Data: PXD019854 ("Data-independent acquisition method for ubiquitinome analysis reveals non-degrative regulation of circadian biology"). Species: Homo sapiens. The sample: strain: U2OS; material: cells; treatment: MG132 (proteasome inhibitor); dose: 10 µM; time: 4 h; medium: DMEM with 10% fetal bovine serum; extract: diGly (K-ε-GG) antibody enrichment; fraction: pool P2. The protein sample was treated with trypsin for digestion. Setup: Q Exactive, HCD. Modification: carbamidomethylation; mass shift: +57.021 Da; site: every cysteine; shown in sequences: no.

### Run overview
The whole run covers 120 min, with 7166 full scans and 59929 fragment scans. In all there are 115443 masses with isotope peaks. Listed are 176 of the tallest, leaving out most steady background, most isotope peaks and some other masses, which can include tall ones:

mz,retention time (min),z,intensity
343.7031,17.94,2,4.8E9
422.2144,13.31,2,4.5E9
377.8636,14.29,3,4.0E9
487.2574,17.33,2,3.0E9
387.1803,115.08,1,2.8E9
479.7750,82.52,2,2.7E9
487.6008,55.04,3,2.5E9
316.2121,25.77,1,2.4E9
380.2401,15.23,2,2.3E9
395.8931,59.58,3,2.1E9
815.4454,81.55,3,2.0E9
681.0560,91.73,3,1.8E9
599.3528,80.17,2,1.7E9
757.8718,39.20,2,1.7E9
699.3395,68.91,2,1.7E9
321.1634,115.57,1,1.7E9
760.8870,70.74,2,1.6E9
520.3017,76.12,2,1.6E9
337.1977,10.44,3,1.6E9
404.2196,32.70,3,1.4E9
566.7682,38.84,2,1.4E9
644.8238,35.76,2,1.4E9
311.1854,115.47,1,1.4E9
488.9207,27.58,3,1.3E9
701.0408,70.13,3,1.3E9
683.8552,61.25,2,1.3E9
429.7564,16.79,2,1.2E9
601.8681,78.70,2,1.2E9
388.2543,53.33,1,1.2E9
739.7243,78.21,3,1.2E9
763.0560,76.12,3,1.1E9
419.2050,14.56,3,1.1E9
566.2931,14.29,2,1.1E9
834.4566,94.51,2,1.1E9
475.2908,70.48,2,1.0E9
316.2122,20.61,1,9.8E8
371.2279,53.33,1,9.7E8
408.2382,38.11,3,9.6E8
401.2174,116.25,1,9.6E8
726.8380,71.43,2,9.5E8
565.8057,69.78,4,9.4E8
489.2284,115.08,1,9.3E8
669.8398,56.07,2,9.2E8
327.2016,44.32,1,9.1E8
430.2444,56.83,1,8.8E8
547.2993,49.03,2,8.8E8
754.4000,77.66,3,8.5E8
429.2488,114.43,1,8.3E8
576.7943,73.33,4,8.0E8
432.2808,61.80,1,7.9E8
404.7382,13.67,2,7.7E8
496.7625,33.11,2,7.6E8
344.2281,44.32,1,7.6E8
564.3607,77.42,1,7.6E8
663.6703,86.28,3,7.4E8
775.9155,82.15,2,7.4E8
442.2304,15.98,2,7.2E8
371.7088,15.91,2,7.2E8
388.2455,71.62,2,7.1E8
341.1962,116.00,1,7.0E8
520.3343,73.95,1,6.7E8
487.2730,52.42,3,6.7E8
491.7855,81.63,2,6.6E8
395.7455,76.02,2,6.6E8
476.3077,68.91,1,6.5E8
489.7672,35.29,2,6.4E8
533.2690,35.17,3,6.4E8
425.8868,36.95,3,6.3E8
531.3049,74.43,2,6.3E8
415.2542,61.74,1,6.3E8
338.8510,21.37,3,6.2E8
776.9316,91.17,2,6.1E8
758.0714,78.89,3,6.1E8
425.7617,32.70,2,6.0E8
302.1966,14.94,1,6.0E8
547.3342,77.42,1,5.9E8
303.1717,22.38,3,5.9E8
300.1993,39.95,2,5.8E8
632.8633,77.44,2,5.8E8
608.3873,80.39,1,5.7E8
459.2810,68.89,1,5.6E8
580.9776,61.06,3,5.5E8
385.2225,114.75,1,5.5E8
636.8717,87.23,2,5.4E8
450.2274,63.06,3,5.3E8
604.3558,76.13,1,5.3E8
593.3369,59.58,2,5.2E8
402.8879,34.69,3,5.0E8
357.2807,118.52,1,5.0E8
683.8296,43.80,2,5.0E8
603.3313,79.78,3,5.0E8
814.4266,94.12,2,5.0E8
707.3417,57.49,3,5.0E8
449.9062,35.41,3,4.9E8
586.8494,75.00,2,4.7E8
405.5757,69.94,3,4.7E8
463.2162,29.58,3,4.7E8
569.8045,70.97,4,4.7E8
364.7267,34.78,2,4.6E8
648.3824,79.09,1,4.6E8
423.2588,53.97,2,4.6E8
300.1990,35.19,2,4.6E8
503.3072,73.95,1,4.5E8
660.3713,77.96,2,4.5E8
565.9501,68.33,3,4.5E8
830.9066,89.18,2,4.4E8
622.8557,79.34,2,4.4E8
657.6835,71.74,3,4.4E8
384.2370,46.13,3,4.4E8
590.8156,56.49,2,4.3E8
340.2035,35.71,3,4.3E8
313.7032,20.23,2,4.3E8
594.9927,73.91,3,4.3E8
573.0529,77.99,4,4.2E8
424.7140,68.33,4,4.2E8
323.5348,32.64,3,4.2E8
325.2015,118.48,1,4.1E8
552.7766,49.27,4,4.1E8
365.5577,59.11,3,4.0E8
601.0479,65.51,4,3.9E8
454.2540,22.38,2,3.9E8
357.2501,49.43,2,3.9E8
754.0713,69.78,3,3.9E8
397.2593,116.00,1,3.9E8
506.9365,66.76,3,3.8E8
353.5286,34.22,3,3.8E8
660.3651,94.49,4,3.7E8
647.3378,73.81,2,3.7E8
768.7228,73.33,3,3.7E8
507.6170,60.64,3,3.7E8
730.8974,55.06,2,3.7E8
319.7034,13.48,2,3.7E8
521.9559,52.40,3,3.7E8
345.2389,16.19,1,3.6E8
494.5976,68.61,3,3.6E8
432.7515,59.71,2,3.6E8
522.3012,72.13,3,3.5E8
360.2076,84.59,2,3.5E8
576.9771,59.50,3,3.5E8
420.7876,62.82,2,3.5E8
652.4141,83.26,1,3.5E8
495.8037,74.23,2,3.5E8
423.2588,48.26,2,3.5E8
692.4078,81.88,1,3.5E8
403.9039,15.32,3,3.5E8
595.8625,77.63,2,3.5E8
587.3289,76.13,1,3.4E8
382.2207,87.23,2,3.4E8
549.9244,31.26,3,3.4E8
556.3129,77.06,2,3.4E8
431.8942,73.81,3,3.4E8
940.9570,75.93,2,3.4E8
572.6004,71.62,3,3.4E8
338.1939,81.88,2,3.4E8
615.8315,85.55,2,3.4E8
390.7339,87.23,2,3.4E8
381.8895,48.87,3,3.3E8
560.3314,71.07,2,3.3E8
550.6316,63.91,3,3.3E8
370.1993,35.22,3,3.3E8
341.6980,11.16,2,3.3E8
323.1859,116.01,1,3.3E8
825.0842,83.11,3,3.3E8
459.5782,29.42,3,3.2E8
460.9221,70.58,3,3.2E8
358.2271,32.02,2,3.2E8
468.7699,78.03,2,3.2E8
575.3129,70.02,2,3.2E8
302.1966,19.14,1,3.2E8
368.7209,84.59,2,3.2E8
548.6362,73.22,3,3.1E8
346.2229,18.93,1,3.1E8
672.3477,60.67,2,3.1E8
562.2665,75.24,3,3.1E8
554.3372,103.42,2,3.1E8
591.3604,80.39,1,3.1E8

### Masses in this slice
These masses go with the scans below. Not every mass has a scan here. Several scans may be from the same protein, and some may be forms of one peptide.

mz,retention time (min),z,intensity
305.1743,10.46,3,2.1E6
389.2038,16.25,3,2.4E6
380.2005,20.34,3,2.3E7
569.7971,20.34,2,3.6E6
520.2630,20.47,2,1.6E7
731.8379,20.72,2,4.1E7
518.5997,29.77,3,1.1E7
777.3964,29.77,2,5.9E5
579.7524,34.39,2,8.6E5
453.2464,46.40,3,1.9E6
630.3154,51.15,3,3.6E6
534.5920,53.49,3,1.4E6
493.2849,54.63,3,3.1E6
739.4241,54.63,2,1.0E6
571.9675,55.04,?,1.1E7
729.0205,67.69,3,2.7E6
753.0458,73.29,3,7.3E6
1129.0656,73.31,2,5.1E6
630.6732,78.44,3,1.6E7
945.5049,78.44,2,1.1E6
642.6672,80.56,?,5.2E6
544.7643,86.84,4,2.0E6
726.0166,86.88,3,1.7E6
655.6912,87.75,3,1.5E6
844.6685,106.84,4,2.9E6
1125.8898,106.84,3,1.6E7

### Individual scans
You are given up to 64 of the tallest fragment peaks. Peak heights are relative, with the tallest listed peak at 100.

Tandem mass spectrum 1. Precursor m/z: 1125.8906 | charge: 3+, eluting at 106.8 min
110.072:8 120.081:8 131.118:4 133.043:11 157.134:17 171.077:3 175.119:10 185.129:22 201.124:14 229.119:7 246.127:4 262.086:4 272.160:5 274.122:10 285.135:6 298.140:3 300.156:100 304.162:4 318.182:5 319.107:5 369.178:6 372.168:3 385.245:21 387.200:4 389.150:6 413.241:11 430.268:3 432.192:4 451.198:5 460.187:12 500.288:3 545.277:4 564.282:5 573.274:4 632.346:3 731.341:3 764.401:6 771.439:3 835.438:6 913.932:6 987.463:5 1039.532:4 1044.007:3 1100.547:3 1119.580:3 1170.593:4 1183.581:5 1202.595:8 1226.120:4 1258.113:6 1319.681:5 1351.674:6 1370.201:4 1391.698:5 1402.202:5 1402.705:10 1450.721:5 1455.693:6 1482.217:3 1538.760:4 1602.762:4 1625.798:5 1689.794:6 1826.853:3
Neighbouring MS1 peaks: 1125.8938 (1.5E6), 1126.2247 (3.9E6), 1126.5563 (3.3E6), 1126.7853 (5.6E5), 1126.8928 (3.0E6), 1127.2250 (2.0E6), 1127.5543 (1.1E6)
Proposed peptide: LADLCTGLQGFLIFHSFGGGTGSGFASLLM[+15.9949]ER (prob. 0.99)
From: Tubulin alpha-3C chain (TUBA3C, P0DPH7) (or a close relative)
What each peak is:
ion	m/z
y1	175.119
y2	304.162
y3	451.198
y4	564.282
y6	764.401
y7	835.438
y9	1039.532
y11	1183.581
y15	1455.693
y16	1602.762
y17	1689.794
y18	1826.853
y18^2	913.932
y19^2	987.463
y20^2	1044.007
y21^2	1100.547
y23^2	1202.595
y26^2	1351.674
y27^2	1402.202
y28^2	1482.217
y29^2	1538.760
b2	185.129
b3	300.156
b4	413.241
b5	573.274
b7	731.341
y3-CH4SO	387.200
y4-CH4SO	500.288
y7-CH4SO	771.439
y11-CH4SO	1119.580
y15-CH4SO	1391.698
y17-CH4SO	1625.798
y23-CH4SO^2	1170.593
y24-NH3^2	1258.113
y26-CH4SO^2	1319.681
y27-CH4SO^2	1370.201
a2	157.134
a3	272.160
a4	385.245
a5	545.277
internal-SL	201.124
internal-DL	229.119
internal-LC-CO	246.127
internal-CT	262.086
internal-LC	274.122
internal-FH	285.135
internal-GFL	318.182
internal-CTG	319.107
internal-FHS	372.168
internal-DLC	389.150
internal-LCTG	432.192
internal-ADLC	460.187
imm H	110.072
imm F	120.081
imm C(cam)	133.043
y27^2 iso1	1402.705

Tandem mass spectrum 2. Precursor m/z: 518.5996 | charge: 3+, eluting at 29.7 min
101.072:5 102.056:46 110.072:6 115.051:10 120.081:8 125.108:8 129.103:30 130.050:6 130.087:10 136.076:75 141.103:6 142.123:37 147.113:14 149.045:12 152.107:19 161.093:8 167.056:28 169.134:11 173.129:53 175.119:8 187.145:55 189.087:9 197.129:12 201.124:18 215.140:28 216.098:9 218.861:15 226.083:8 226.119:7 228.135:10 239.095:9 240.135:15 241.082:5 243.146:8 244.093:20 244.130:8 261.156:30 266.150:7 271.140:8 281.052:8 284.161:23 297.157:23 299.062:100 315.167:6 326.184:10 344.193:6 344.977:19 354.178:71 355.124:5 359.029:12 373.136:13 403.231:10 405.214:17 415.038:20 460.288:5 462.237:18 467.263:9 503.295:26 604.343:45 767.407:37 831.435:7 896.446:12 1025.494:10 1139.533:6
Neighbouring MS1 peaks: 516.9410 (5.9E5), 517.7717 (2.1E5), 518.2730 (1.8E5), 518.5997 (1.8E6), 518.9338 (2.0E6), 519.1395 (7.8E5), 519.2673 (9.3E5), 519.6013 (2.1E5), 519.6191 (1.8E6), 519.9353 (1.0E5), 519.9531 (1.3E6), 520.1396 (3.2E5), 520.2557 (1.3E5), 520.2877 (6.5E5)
Proposed peptide: LTSLNEEYTK[+114.0429]NK (prob. 0.99)
From: DNA mismatch repair protein Msh2 (MSH2, P43246)
What each peak is:
ion	m/z
y1	147.113
y2	261.156
y3	503.295
y4	604.343
y5	767.407
y6	896.446
y7	1025.494
y8	1139.533
b2	215.140
y1-H2O	129.103
y1-NH3	130.087
y2-H2O	243.146
y2-NH3	244.130
b2-H2O	197.129
b3-H2O	284.161
a2	187.145
internal-SLN-H2O	297.157
internal-SLN	315.167
internal-NEE-H2O	355.124
internal-NEE	373.136
imm E	102.056
imm Y	136.076

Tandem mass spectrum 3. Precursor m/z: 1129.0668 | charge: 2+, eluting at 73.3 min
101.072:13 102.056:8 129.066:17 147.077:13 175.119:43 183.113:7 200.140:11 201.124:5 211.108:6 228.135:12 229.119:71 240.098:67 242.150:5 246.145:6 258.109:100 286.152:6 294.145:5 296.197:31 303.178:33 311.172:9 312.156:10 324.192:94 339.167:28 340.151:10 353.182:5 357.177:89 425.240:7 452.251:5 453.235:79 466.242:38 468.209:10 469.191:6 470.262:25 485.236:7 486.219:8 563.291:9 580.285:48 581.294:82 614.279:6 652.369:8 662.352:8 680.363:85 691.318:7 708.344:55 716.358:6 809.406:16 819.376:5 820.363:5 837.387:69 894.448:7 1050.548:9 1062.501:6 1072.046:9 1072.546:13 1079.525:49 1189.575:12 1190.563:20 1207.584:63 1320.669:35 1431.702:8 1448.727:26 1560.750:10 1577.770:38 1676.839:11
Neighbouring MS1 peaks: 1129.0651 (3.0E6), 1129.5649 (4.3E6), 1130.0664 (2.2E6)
Proposed peptide: [-17.0265]-QLVEQVEQIQK[+114.0429]EQNYQR (prob. 0.99)
From: Transmembrane emp24 domain-containing protein 9 (TMED9, Q9BVK6)
What each peak is:
ion	m/z
y1	175.119
y2	303.178
y3	466.242
y4	580.285
y5	708.344
y6	837.387
y7	1079.525
y8	1207.584
y9	1320.669
y10	1448.727
y11	1577.770
y12	1676.839
b3	324.192
b4	453.235
b5	581.294
b6	680.363
b7	809.406
b9	1050.548
y2-NH3	286.152
y5-NH3	691.318
y6-H2O	819.376
y6-NH3	820.363
y7-NH3	1062.501
y8-H2O	1189.575
y8-NH3	1190.563
y10-NH3	1431.702
y10-NH3^2	716.358
y11-NH3	1560.750
b6-H2O	662.352
a3	296.197
a4	425.240
a6	652.369
internal-QV-CO	200.140
internal-VE-CO	201.124
internal-VE-H2O	211.108
internal-QV	228.135
internal-VE	229.119
internal-EQ-H2O	240.098
internal-QI	242.150
internal-EQ	258.109
internal-VEQ-H2O	339.167
internal-VEQ	357.177
internal-LVEQ	470.262
internal-QVEQ	485.236
internal-EQVE	486.219
imm Q	101.072
imm E	102.056

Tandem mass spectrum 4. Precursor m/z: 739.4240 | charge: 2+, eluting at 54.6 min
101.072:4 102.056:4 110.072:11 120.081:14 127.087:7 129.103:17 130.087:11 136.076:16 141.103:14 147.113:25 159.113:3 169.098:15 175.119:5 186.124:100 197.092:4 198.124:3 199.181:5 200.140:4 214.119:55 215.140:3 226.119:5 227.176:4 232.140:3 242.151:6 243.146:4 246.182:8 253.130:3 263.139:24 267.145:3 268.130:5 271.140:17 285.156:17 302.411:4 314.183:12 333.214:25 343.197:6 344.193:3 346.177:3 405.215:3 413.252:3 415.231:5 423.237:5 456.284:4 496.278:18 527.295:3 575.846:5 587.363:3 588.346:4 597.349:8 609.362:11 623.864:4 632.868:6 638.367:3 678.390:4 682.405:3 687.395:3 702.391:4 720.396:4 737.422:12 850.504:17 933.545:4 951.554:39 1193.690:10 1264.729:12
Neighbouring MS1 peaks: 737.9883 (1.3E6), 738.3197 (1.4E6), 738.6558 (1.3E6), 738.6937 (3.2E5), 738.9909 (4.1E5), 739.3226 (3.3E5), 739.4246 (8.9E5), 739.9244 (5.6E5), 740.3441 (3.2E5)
Proposed peptide: NVAK[+114.0429]TIQLYSVK (prob. 0.99)
From: Conserved oligomeric Golgi complex subunit 5 (COG5, Q9UP83)
What each peak is:
ion	m/z
y1	147.113
y2	246.182
y3	333.214
y4	496.278
y5	609.362
y6	737.422
y7	850.504
y8	951.554
y9	1193.690
y9^2	597.349
y10	1264.729
y10^2	632.868
y11^2	682.405
b2	214.119
b3	285.156
b4	527.295
y1-H2O	129.103
y1-NH3	130.087
y6-NH3	720.396
y8-H2O	933.545
y9-H2O^2	588.346
y10-H2O^2	623.864
b2-NH3	197.092
b3-H2O	267.145
b3-NH3	268.130
a2	186.124
internal-TI	215.140
internal-IQ	242.151
internal-AK[+114.0429]	314.183
internal-TIQ	343.197
internal-K[+114.0429]T	344.193
internal-QLY	405.215
internal-VAK[+114.0429]	413.252
internal-AK[+114.0429]T	415.231
internal-TIQL	456.284
imm Q	101.072
imm Y	136.076

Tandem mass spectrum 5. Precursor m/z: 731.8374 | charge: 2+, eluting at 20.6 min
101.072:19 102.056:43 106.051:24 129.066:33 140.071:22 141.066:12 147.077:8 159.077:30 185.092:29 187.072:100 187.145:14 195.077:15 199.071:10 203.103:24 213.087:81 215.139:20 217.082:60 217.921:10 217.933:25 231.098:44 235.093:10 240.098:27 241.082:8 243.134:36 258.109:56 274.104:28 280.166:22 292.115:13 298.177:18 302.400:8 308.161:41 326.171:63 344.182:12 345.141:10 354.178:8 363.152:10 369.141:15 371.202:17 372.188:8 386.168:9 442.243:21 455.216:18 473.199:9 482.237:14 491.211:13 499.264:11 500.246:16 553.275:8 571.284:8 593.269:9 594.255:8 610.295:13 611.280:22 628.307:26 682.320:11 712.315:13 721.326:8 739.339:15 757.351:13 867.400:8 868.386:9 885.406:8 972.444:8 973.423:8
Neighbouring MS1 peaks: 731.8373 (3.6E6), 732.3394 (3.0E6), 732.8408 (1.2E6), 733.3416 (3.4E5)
Proposed peptide: ETIEQEK[+114.0429]QAGES (prob. 0.99)
From: Thymosin beta-4 (TMSB4X, P62328)
What each peak is:
ion	m/z
y1	106.051
y2	235.093
y3	292.115
y4	363.152
y5	491.211
b2	231.098
b3	344.182
y2-H2O	217.082
y3-H2O	274.104
y4-H2O	345.141
y5-H2O	473.199
y8-H2O	972.444
y8-NH3	973.423
b2-H2O	213.087
b3-H2O	326.171
b4-H2O	455.216
b6-H2O	712.315
a1	102.056
a2	203.103
internal-AGE-H2O	240.098
internal-AGE	258.109
internal-QAGE	386.168
internal-K[+114.0429]QA	442.243
internal-QEK[+114.0429]-H2O	482.237
internal-K[+114.0429]QAG	499.264
internal-QEK[+114.0429]	500.246
internal-EK[+114.0429]QA	571.284
internal-QEK[+114.0429]Q	628.307
imm Q	101.072

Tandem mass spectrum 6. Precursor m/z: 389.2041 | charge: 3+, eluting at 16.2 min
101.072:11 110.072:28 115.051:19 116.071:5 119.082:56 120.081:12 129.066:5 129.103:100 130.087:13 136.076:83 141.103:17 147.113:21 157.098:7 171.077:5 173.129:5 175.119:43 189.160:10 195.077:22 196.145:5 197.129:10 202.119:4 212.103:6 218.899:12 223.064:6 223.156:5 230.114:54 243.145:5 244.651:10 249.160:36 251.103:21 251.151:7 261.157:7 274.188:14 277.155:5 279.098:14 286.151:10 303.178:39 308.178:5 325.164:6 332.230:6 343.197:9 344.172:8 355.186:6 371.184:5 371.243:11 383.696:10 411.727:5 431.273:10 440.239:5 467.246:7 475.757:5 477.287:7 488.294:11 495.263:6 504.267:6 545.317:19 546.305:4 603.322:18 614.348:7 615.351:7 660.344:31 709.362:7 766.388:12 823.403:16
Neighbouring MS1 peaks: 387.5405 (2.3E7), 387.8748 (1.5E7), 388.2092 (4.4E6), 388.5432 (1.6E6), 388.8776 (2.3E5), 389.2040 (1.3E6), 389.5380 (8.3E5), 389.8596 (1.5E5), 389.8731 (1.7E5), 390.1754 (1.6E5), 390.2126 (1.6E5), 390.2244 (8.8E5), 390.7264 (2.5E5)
Proposed peptide: TQLYDK[+114.0429]QR (prob. 0.99)
From: Transmembrane emp24 domain-containing protein 9 (TMED9, Q9BVK6)
What each peak is:
ion	m/z
y1	175.119
y2	303.178
y3	545.317
y4	660.344
y5	823.403
b2	230.114
b3	343.197
y2-NH3	286.151
b2-H2O	212.103
a2	202.119
imm Q	101.072
imm Y	136.076

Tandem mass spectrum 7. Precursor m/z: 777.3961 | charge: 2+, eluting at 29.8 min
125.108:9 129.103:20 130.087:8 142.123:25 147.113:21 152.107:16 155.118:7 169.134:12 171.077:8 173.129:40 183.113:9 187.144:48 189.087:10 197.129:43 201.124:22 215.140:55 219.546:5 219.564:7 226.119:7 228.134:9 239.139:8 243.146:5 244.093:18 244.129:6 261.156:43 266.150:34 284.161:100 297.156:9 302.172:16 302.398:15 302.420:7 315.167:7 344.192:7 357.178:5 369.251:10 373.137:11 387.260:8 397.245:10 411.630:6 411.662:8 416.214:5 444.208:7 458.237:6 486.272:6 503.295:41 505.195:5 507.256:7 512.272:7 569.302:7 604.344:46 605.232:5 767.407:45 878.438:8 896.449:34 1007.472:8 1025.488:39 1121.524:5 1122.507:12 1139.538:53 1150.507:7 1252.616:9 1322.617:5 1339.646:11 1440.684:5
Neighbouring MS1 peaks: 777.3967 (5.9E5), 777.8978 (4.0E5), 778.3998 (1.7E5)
Same neutral mass as scan 2, at another charge and at about the same time. Recurring here: scan 2's y1, y2, y3, y4, y5, y6, y7 and y8.
Proposed peptide: LTSLNEEYTK[+114.0429]NK (prob. 0.99)
From: DNA mismatch repair protein Msh2 (MSH2, P43246)
What each peak is:
ion	m/z
y1	147.113
y2	261.156
y3	503.295
y4	604.344
y5	767.407
y6	896.449
y7	1025.488
y8	1139.538
y9	1252.616
y10	1339.646
b2	215.140
b3	302.172
y1-H2O	129.103
y1-NH3	130.087
y2-H2O	243.146
y2-NH3	244.129
y3-NH3	486.272
y6-H2O	878.438
y7-H2O	1007.472
y8-H2O	1121.524
y8-NH3	1122.507
y10-NH3	1322.617
b2-H2O	197.129
b3-H2O	284.161
b4-H2O	397.245
b5-NH3	512.272
a2	187.144
internal-TS-H2O	171.077
internal-SL-CO	173.129
internal-SL-H2O	183.113
internal-TS	189.087
internal-SL	201.124
internal-LN	228.134
internal-NE	244.093
internal-SLN-H2O	297.156
internal-SLN	315.167
internal-TK[+114.0429]	344.192
internal-LNE	357.178
internal-NEE	373.137
internal-TSLN	416.214
internal-SLNE	444.208
internal-TK[+114.0429]N	458.237
internal-YTK[+114.0429]	507.256

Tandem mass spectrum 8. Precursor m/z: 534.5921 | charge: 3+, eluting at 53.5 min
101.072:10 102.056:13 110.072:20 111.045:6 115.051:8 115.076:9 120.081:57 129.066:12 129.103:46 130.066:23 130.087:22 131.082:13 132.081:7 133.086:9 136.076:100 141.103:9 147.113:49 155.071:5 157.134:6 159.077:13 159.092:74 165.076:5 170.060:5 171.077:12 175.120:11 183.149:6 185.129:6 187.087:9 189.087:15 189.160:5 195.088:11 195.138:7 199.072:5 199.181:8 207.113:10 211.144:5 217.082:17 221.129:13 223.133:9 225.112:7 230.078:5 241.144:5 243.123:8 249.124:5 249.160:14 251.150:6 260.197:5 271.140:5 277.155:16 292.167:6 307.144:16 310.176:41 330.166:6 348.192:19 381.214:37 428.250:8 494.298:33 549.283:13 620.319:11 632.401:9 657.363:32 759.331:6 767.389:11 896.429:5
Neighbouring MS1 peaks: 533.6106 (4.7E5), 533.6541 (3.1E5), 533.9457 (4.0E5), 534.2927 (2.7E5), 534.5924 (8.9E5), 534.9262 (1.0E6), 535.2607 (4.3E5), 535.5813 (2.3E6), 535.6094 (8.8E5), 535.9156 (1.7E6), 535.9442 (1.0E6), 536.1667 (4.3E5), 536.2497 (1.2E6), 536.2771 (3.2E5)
Proposed peptide: ASK[+114.0429]ENDWYLAYK (prob. 0.99)
From: DNA mismatch repair protein Msh2 (MSH2, P43246)
What each peak is:
ion	m/z
y1	147.113
y2	310.176
y3	381.214
y4	494.298
y5	657.363
b2	159.077
b6	759.331
y1-H2O	129.103
y1-NH3	130.087
y2-H2O	292.167
a2	131.082
internal-LA-CO	157.134
internal-LA	185.129
internal-ND	230.078
internal-YL-CO	249.160
internal-YL	277.155
internal-YLA	348.192
imm E	102.056
imm Y	136.076
imm W	159.092

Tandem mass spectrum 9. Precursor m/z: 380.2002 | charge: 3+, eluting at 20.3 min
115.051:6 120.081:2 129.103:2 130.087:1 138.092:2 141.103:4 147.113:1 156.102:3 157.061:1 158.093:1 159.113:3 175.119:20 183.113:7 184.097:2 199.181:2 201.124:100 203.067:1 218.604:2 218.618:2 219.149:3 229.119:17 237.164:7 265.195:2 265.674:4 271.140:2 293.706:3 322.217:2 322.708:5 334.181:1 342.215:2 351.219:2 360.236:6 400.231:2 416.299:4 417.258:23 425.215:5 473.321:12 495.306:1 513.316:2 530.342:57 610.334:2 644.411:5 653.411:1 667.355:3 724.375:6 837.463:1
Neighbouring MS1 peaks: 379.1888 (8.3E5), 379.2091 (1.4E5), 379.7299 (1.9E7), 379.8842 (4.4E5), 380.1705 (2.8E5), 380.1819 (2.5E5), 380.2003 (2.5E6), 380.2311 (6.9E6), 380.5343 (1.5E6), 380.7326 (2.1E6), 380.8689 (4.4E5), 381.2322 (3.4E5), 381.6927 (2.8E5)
Proposed peptide: VSDLGK[+114.0429]SYR (prob. 0.90)
From: Conserved oligomeric Golgi complex subunit 5 (COG5, Q9UP83)
What each peak is:
ion	m/z
y1	175.119
y3	425.215
y4	667.355
y4^2	334.181
y5	724.375
y6	837.463
y1-NH3	158.093
a2	159.113

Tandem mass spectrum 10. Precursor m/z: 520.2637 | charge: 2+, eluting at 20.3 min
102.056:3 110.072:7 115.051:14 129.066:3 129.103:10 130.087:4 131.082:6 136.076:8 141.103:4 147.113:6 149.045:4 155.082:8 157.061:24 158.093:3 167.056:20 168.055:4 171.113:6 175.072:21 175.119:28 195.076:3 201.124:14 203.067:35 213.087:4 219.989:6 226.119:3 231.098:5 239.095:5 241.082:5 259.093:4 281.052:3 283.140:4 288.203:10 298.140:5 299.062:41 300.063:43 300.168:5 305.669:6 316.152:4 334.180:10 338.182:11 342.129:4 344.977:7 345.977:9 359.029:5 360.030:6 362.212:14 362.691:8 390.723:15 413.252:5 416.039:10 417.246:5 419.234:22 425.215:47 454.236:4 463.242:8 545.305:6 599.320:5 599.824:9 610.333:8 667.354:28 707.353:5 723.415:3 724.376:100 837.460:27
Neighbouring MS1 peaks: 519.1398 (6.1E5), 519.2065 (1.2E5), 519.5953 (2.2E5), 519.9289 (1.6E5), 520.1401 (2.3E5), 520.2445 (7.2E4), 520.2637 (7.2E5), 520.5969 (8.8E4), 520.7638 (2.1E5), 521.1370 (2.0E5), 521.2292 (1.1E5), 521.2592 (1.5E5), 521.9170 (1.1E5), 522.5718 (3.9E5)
Against scan 9, the neutral mass is about 99.07 Da lighter. Recurring here: that scan's y1, y3, y4, y4^2, y5 and y6.
Proposed peptide: SDLGK[+114.0429]SYR (prob. 0.99)
From: Conserved oligomeric Golgi complex subunit 5 (COG5, Q9UP83)
What each peak is:
ion	m/z
y1	175.119
y2	338.182
y3	425.215
y4	667.354
y4^2	334.180
y5	724.376
y5^2	362.691
y6	837.460
y6^2	419.234
b2	203.067
b3	316.152
y1-NH3	158.093
y5-NH3	707.353
b3-H2O	298.140
a2	175.072
internal-LG	171.113
internal-GK[+114.0429]	300.168
internal-LGK[+114.0429]	413.252
imm Y	136.076

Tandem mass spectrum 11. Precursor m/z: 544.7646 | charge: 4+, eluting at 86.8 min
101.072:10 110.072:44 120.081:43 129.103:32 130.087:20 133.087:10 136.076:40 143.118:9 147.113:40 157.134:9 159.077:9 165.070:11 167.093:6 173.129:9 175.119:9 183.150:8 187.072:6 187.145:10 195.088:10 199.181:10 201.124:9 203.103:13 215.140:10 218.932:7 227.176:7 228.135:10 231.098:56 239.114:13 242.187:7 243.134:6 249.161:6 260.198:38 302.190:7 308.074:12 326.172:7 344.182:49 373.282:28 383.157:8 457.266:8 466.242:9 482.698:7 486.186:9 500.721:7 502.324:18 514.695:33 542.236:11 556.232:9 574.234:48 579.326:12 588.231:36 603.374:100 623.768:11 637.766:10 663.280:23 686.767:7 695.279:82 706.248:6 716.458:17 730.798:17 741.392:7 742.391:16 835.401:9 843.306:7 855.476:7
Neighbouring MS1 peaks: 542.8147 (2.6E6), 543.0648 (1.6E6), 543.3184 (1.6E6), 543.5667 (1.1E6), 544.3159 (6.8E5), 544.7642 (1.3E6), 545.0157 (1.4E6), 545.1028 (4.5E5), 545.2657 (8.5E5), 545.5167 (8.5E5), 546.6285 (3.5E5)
Proposed peptide: M[+15.9949]CNFHHQGFVDAITELLK (prob. 0.99)
From: Exocyst complex component 6 (EXOC6, Q8TAG9)
What each peak is:
ion	m/z
y1	147.113
y2	260.198
y3	373.282
y3^2	187.145
y4	502.324
y5	603.374
y5^2	302.190
y6	716.458
b2	308.074
b5	706.248
b6	843.306
b7^2	486.186
b8^2	514.695
b9^2	588.231
b10^2	637.766
b11^2	695.279
b12^2	730.798
y1-H2O	129.103
y1-NH3	130.087
y2-H2O	242.187
b11-NH3^2	686.767
internal-DA-CO	159.077
internal-DA	187.072
internal-LL-CO	199.181
internal-TE-CO	203.103
internal-IT	215.140
internal-LL	227.176
internal-TE	231.098
internal-EL	243.134
internal-ITE-H2O	326.172
internal-ITE	344.182
internal-ITEL	457.266
imm Q	101.072
imm H	110.072
imm F	120.081

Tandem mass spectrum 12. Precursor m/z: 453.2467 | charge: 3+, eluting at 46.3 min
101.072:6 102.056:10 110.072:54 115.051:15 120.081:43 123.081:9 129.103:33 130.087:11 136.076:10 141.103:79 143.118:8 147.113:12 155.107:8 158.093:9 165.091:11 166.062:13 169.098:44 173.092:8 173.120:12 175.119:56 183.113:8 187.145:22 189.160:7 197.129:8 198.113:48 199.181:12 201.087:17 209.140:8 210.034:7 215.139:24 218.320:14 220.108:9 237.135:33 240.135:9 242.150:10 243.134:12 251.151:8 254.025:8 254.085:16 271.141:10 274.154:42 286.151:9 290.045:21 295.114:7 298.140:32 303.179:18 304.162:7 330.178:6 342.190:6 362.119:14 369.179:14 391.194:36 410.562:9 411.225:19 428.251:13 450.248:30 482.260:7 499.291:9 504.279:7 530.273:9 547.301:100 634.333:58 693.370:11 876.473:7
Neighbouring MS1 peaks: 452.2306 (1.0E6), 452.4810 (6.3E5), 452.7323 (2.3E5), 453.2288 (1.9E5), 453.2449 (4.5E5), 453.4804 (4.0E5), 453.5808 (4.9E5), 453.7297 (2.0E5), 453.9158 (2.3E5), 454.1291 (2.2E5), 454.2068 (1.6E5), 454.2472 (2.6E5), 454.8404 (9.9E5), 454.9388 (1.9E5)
Proposed peptide: APAELK[+114.0429]SPFQR (prob. 0.99)
From: Conserved oligomeric Golgi complex subunit 5 (COG5, Q9UP83)
What each peak is:
ion	m/z
y1	175.119
y2	303.179
y3	450.248
y4	547.301
y4^2	274.154
y5	634.333
y6	876.473
b2	169.098
b3	240.135
b4	369.179
b5	482.260
y1-NH3	158.093
y2-NH3	286.151
y4-NH3	530.273
a2	141.103
internal-AE-CO	173.092
internal-AE	201.087
internal-EL-CO	215.139
internal-EL	243.134
internal-PAE	298.140
internal-K[+114.0429]S	330.178
internal-PAEL	411.225
imm Q	101.072
imm E	102.056
imm F	120.081

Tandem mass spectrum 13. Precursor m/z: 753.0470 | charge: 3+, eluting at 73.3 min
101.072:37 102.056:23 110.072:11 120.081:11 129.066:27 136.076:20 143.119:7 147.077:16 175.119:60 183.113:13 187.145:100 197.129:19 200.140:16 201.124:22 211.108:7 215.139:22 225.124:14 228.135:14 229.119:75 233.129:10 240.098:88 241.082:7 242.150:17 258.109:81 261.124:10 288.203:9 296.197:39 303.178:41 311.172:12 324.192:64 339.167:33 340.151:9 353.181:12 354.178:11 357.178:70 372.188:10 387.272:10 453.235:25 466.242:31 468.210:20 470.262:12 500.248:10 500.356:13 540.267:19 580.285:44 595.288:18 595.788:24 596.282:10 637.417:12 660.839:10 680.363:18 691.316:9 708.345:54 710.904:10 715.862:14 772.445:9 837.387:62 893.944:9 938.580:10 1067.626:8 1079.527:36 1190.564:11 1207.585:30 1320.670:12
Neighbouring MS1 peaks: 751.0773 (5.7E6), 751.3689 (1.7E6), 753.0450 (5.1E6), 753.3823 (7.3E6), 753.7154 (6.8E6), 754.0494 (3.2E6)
The same neutral mass as scan 3, at another charge and at about the same time. Recurring here: scan 3's y2, y3, y4, y5, y6, y7, y8 and y9.
Proposed peptide: [-17.0265]-QLVEQVEQIQK[+114.0429]EQNYQR (prob. 0.99)
From: Transmembrane emp24 domain-containing protein 9 (TMED9, Q9BVK6)
What each peak is:
ion	m/z
y1	175.119
y2	303.178
y3	466.242
y4	580.285
y5	708.345
y6	837.387
y7	1079.527
y7^2	540.267
y8	1207.585
y9	1320.670
y9^2	660.839
b2	225.124
b3	324.192
b4	453.235
b6	680.363
y5-NH3	691.316
y8-NH3	1190.564
y8-H2O^2	595.288
y8-NH3^2	595.788
y10-H2O^2	715.862
y13-H2O^2	893.944
a2	197.129
a3	296.197
internal-QV-CO	200.140
internal-VE-CO	201.124
internal-VE-H2O	211.108
internal-QV	228.135
internal-VE	229.119
internal-EQ-H2O	240.098
internal-QI	242.150
internal-EQ	258.109
internal-VEQ-H2O	339.167
internal-K[+114.0429]E-H2O	354.178
internal-VEQ	357.178
internal-K[+114.0429]E	372.188
internal-LVEQ	470.262
internal-QK[+114.0429]E	500.248
imm Q	101.072
imm E	102.056
imm Y	136.076

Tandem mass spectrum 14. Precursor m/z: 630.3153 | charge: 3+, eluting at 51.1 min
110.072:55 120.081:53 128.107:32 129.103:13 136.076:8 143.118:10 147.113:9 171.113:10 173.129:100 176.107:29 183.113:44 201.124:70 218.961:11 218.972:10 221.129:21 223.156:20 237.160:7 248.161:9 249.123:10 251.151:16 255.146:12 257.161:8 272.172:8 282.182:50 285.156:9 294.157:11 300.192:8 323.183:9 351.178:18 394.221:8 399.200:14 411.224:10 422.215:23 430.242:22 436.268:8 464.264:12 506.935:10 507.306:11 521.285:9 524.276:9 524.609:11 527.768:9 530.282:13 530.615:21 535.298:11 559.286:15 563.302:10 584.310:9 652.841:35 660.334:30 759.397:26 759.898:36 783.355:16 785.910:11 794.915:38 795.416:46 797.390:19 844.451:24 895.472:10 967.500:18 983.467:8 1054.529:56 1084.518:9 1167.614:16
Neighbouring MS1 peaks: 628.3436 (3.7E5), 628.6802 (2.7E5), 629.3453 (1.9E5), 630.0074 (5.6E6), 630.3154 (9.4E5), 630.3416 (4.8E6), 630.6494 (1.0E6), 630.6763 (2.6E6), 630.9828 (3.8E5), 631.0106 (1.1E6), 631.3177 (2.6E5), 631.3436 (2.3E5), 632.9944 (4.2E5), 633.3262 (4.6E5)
Proposed peptide: FTNSK[+114.0429]LTSLNEEYTK (prob. 0.90)
From: DNA mismatch repair protein Msh2 (MSH2, P43246)
What each peak is:
ion	m/z
y1	147.113
y2	248.161
y3	411.224
y6	783.355
y8	983.467
y9	1084.518
b2	249.123
y1-H2O	129.103
a2	221.129
imm F	120.081
imm Y	136.076
Likely also present: VTVAGGVHISGLHTESAPR, charge 3, m/z 630.01; its peaks: b2 201.124, y2 272.172, b3 300.192, y4 430.242, y5 559.286, y6 660.334, y7 797.390, y9 967.500, y10 1054.529, y11 1167.614

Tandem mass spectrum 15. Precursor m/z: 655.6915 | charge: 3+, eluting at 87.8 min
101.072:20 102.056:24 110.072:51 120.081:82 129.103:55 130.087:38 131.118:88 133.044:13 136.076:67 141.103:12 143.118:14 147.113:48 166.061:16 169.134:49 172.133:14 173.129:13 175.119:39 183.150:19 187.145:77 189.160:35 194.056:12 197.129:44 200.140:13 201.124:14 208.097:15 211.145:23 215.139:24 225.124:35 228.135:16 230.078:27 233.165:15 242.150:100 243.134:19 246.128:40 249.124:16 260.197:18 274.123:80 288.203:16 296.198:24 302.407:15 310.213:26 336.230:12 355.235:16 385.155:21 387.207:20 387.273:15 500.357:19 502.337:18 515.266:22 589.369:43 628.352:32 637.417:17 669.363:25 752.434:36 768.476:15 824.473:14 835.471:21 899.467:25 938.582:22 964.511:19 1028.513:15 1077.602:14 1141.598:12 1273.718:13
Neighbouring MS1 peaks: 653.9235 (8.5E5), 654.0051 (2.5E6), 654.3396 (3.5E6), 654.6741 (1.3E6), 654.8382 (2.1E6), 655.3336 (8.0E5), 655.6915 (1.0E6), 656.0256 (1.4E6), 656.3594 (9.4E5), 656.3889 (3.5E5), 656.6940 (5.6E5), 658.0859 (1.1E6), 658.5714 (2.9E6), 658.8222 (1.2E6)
Proposed peptide: LQLCLPVLEM[+15.9949]YSK[+114.0429]LK (prob. 0.99)
From: Exocyst complex component 6 (EXOC6, Q8TAG9)
What each peak is:
ion	m/z
y1	147.113
y2	260.197
y3	502.337
y4	589.369
y5	752.434
y6	899.467
y7	1028.513
y8	1141.598
y10^2	669.363
b2	242.150
b3	355.235
b4	515.266
b5	628.352
b7	824.473
y1-H2O	129.103
y1-NH3	130.087
y6-CH4SO	835.471
y7-CH4SO	964.511
y8-CH4SO	1077.602
y10-CH4SO	1273.718
b2-NH3	225.124
internal-LPV	310.213
internal-LCL	387.207
imm Q	101.072
imm E	102.056
imm C(cam)	133.044
imm Y	136.076

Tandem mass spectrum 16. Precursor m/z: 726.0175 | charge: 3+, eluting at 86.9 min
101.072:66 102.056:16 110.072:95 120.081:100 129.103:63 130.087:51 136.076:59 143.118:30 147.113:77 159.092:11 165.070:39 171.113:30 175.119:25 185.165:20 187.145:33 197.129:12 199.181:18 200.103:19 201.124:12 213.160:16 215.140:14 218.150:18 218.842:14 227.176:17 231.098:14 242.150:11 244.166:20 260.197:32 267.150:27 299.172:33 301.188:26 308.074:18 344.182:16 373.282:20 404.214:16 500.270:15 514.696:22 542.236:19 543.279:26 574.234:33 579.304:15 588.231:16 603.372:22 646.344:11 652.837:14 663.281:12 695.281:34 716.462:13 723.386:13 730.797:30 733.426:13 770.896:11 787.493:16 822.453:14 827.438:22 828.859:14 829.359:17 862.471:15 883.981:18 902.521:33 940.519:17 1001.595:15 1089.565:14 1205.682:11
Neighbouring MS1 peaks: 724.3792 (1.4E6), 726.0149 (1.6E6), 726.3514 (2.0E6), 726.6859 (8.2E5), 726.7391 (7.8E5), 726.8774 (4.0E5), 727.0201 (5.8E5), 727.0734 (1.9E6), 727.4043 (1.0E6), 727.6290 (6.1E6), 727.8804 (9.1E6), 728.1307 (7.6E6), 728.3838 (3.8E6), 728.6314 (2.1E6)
Same neutral mass as scan 11, at another charge and at about the same time. The peaks in common include scan 11's b11^2, b12^2, y1, y2, y3, y3^2, y5 and y6.
Proposed peptide: M[+15.9949]CNFHHQGFVDAITELLK (prob. 0.99)
From: Exocyst complex component 6 (EXOC6, Q8TAG9)
What each peak is:
ion	m/z
y1	147.113
y2	260.197
y3	373.282
y3^2	187.145
y5	603.372
y6	716.462
y7	787.493
y8	902.521
y9	1001.595
y11	1205.682
b2	308.074
b8^2	514.696
b9^2	588.231
b11^2	695.281
b12^2	730.797
y1-H2O	129.103
y1-NH3	130.087
b14-H2O^2	828.859
internal-IT-H2O	197.129
internal-LL-CO	199.181
internal-IT	215.140
internal-LL	227.176
internal-TE	231.098
internal-ITE	344.182
imm Q	101.072
imm E	102.056
imm H	110.072
imm F	120.081
b14-H2O^2 iso1	829.359

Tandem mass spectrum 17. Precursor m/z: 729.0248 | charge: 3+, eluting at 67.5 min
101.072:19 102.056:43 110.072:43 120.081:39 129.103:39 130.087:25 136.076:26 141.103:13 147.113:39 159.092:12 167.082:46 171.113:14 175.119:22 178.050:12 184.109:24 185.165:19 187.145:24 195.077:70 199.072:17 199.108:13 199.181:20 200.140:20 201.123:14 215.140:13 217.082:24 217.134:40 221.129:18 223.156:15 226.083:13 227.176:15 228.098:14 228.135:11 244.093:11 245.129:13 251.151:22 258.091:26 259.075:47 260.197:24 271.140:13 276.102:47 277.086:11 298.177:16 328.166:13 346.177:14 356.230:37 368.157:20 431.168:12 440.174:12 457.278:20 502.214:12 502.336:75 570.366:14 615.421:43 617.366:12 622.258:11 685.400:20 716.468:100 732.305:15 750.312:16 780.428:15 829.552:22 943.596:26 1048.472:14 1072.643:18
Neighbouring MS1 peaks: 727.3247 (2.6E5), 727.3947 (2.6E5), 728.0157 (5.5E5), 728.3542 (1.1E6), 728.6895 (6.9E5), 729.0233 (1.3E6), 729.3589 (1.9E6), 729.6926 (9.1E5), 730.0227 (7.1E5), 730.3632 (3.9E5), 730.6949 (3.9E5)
Proposed peptide: QM[+15.9949]PFTEM[+15.9949]SEENITIK[+114.0429]LK (prob. 0.99)
From: DNA mismatch repair protein Msh2 (MSH2, P43246)
What each peak is:
ion	m/z
y1	147.113
y2	260.197
y3	502.336
y4	615.421
y5	716.468
y6	829.552
y7	943.596
y8	1072.643
b2	276.102
b6	750.312
y1-H2O	129.103
y1-NH3	130.087
b2-H2O	258.091
b2-NH3	259.075
b4-H2O	502.214
b6-H2O	732.305
a1	101.072
internal-PFT-H2O	328.166
internal-PFT	346.177
internal-TIK[+114.0429]	457.278
internal-ITIK[+114.0429]	570.366
internal-PFTEM[+15.9949]	622.258
imm E	102.056
imm F	120.081

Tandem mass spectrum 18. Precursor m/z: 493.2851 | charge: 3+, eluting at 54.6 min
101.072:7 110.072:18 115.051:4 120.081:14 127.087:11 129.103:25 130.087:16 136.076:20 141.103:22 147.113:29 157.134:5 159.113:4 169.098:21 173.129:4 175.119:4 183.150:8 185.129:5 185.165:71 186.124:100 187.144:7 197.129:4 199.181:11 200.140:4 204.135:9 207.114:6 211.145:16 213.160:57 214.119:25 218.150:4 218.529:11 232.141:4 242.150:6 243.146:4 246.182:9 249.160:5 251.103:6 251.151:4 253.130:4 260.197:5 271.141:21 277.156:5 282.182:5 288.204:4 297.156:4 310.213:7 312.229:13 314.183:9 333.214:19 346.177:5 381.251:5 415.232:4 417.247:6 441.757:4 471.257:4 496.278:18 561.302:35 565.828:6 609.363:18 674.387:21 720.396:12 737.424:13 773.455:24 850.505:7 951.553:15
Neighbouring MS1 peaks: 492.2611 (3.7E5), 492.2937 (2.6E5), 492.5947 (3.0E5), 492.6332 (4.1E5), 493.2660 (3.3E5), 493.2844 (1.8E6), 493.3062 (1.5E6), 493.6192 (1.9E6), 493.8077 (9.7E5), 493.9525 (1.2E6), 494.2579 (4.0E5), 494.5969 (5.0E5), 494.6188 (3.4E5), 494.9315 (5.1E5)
Same neutral mass as scan 4, at another charge and at about the same time. The peaks in common include that scan's y1, y2, y3, y4, y5, y6, y7 and y8.
Proposed peptide: NVAK[+114.0429]TIQLYSVK (prob. 0.99)
From: Conserved oligomeric Golgi complex subunit 5 (COG5, Q9UP83)
What each peak is:
ion	m/z
y1	147.113
y2	246.182
y3	333.214
y4	496.278
y5	609.363
y6	737.424
y7	850.505
y8	951.553
b2	214.119
y1-H2O	129.103
y1-NH3	130.087
y6-NH3	720.396
y7-NH3^2	417.247
a2	186.124
internal-AK[+114.0429]T	415.232
imm Q	101.072
imm Y	136.076
Likely also present: LVVLGSGGVGK, charge 2, m/z 493.31; its peaks: y2 204.135, b2 213.160, b3 312.229, y7 561.302, y8 674.387, y9 773.455

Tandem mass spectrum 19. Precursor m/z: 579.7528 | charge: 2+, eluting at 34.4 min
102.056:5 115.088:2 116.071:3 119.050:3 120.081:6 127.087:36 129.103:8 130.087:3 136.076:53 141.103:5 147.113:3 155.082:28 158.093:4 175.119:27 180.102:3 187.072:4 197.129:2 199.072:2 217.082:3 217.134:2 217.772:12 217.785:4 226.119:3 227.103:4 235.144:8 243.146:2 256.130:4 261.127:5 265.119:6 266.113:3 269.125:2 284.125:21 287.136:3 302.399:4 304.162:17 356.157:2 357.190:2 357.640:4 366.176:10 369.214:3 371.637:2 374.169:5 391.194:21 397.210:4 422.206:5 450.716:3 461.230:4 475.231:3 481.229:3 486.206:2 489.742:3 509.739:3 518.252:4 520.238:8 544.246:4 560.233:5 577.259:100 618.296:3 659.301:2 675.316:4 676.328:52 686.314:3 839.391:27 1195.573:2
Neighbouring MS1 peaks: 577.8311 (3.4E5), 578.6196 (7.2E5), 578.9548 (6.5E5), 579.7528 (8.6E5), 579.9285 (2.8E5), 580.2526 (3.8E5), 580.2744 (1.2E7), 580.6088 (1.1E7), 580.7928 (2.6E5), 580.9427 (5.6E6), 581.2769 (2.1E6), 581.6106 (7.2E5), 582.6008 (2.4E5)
Proposed peptide: unidentified

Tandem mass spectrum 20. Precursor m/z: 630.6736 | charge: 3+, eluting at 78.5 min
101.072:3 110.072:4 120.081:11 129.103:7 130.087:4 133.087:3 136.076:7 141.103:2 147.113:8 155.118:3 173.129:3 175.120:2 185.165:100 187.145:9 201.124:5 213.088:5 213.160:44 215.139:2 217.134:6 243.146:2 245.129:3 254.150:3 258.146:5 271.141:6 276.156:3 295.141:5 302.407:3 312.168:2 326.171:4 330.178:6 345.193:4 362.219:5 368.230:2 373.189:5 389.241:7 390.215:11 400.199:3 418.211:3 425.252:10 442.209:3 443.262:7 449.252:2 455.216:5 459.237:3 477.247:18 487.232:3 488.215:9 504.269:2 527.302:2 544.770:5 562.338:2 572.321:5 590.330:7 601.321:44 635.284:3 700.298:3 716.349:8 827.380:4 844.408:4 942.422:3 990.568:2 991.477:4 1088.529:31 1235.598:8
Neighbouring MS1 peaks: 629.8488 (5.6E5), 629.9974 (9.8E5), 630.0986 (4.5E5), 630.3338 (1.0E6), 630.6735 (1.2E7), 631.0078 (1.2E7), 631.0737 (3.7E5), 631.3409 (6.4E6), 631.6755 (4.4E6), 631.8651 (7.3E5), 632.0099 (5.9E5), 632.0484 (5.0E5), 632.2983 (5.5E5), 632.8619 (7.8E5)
Proposed peptide: IVISK[+114.0429]FPFQDPDLEK (prob. 0.99)
From: Exocyst complex component 6 (EXOC6, Q8TAG9)
What each peak is:
ion	m/z
y1	147.113
y2	276.156
y3	389.241
y4	504.269
y5	601.321
y6	716.349
y7	844.408
y8	991.477
y9	1088.529
y9^2	544.770
y10	1235.598
b2	213.160
y1-H2O	129.103
y1-NH3	130.087
y2-H2O	258.146
y7-NH3	827.380
a2	185.165
internal-IS-CO	173.129
internal-IS	201.124
internal-DP	213.088
internal-FP-CO	217.134
internal-FP	245.129
internal-SK[+114.0429]-H2O	312.168
internal-PDL	326.171
internal-SK[+114.0429]	330.178
internal-K[+114.0429]F-CO	362.219
internal-PFQ	373.189
internal-K[+114.0429]F	390.215
internal-ISK[+114.0429]-H2O	425.252
internal-ISK[+114.0429]	443.262
internal-PDLE	455.216
internal-SK[+114.0429]F-H2O	459.237
internal-SK[+114.0429]F	477.247
internal-PFQD	488.215
internal-ISK[+114.0429]F	590.330
internal-PFQDPD	700.298
imm Q	101.072
imm F	120.081

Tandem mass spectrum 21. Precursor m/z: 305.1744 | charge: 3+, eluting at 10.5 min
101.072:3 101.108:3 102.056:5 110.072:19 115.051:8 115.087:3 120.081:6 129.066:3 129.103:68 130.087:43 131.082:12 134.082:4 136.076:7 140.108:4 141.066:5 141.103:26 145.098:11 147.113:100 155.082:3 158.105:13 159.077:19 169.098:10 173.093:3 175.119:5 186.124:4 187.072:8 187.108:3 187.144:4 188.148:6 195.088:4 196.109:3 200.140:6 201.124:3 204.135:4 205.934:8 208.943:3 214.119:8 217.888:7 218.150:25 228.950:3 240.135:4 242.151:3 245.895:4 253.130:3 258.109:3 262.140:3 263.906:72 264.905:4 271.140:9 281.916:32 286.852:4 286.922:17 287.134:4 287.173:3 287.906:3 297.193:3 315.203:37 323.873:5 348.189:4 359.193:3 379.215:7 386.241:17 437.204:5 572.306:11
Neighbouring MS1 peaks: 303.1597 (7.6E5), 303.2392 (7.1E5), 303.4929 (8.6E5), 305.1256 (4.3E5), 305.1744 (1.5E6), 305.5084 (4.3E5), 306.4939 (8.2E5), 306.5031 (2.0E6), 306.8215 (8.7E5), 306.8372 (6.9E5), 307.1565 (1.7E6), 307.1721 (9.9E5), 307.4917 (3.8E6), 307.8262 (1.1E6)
Proposed peptide: VK[+114.0429]GEAPAK (prob. 0.98)
From: Nucleotide sugar transporter SLC35D1 (SLC35D1, Q9NTN3)
What each peak is:
ion	m/z
y1	147.113
y2	218.150
y3	315.203
y3^2	158.105
y4	386.241
y6	572.306
y1-H2O	129.103
y1-NH3	130.087
y2-H2O	200.140
y2-NH3	201.124
y3-H2O	297.193
internal-APA	240.135
internal-GEA	258.109
imm K	101.108
imm E	102.056

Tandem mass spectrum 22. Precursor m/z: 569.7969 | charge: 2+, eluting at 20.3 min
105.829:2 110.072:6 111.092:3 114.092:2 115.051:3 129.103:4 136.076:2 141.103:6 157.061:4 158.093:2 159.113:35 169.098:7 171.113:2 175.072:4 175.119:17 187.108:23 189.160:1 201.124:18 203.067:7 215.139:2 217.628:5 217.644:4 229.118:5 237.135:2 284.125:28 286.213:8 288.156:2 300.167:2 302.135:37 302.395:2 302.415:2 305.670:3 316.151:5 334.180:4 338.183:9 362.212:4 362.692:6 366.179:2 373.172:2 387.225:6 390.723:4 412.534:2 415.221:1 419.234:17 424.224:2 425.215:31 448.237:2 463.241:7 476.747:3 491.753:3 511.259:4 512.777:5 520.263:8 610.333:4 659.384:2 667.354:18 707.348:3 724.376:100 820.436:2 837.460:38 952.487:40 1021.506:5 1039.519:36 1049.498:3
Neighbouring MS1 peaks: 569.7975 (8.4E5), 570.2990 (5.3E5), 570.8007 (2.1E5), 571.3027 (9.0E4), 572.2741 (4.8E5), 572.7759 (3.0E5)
The same neutral mass as scan 9, in a different charge state and at about the same time. Recurring here: that scan's y1, y3, y4, y4^2, y5 and y6.
Proposed peptide: VSDLGK[+114.0429]SYR (prob. 0.99)
From: Conserved oligomeric Golgi complex subunit 5 (COG5, Q9UP83)
What each peak is:
ion	m/z
y1	175.119
y2	338.183
y3	425.215
y4	667.354
y4^2	334.180
y5	724.376
y5^2	362.692
y6	837.460
y6^2	419.234
y7	952.487
y7^2	476.747
y8	1039.519
y8^2	520.263
b2	187.108
b3	302.135
b4	415.221
y1-NH3	158.093
y5-NH3	707.348
y6-NH3	820.436
y8-H2O	1021.506
y8-H2O^2	511.259
b2-H2O	169.098
b3-H2O	284.125
a2	159.113
a4	387.225
internal-LG	171.113
internal-SD-CO	175.072
internal-DL-CO	201.124
internal-SD	203.067
internal-DL	229.118
internal-GK[+114.0429]	300.167
internal-SDL	316.151
internal-SDLG	373.172
imm Y	136.076

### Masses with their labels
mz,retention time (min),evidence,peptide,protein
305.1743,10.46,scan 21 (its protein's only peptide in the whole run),VK[+114.0429]GEAPAK,SLC35D1 (rests on one peptide)
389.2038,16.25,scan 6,TQLYDK[+114.0429]QR,TMED9
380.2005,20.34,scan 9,VSDLGK[+114.0429]SYR,COG5
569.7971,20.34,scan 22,VSDLGK[+114.0429]SYR,COG5
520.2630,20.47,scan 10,SDLGK[+114.0429]SYR,COG5
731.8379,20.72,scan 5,ETIEQEK[+114.0429]QAGES,TMSB4X
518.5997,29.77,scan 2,LTSLNEEYTK[+114.0429]NK,MSH2
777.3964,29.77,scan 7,LTSLNEEYTK[+114.0429]NK,MSH2
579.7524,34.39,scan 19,not assigned,-
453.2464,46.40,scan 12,APAELK[+114.0429]SPFQR,COG5
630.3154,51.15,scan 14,FTNSK[+114.0429]LTSLNEEYTK,MSH2
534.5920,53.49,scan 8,ASK[+114.0429]ENDWYLAYK,MSH2
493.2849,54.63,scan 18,NVAK[+114.0429]TIQLYSVK,COG5
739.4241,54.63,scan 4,NVAK[+114.0429]TIQLYSVK,COG5
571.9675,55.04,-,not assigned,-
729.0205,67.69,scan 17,QM[+15.9949]PFTEM[+15.9949]SEENITIK[+114.0429]LK,MSH2
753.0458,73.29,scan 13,[-17.0265]-QLVEQVEQIQK[+114.0429]EQNYQR,TMED9
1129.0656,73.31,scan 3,[-17.0265]-QLVEQVEQIQK[+114.0429]EQNYQR,TMED9
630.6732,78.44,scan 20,IVISK[+114.0429]FPFQDPDLEK,EXOC6
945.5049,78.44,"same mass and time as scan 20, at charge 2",IVISK[+114.0429]FPFQDPDLEK,EXOC6
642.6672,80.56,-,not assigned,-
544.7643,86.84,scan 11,M[+15.9949]CNFHHQGFVDAITELLK,EXOC6
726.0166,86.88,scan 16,M[+15.9949]CNFHHQGFVDAITELLK,EXOC6
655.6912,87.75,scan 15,LQLCLPVLEM[+15.9949]YSK[+114.0429]LK,EXOC6
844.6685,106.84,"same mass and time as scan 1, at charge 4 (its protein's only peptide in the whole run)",LADLCTGLQGFLIFHSFGGGTGSGFASLLM[+15.9949]ER,TUBA3C (or a close relative) (rests on one peptide)
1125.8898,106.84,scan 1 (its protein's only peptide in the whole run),LADLCTGLQGFLIFHSFGGGTGSGFASLLM[+15.9949]ER,TUBA3C (or a close relative) (rests on one peptide)

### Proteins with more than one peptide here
- Scans 2, 7, 8, 14 and 17: 4 peptides of DNA mismatch repair protein Msh2 (MSH2, P43246). These scans cover residues 111-122, 551-567 and 893-909 of its 934 residues.
- Scans 3, 6 and 13: 2 peptides of Transmembrane emp24 domain-containing protein 9 (TMED9, Q9BVK6). These scans cover residues 66-73 and 170-186 of its 235 residues.
- Scans 4, 9, 10, 12, 18 and 22: 4 peptides of Conserved oligomeric Golgi complex subunit 5 (COG5, Q9UP83). These scans cover residues 541-552, 740-748 and 787-797 of its 860 residues.
- Scans 11, 15, 16 and 20: 3 peptides of Exocyst complex component 6 (EXOC6, Q8TAG9). These scans cover residues 65-82, 132-146 and 458-472 of its 804 residues.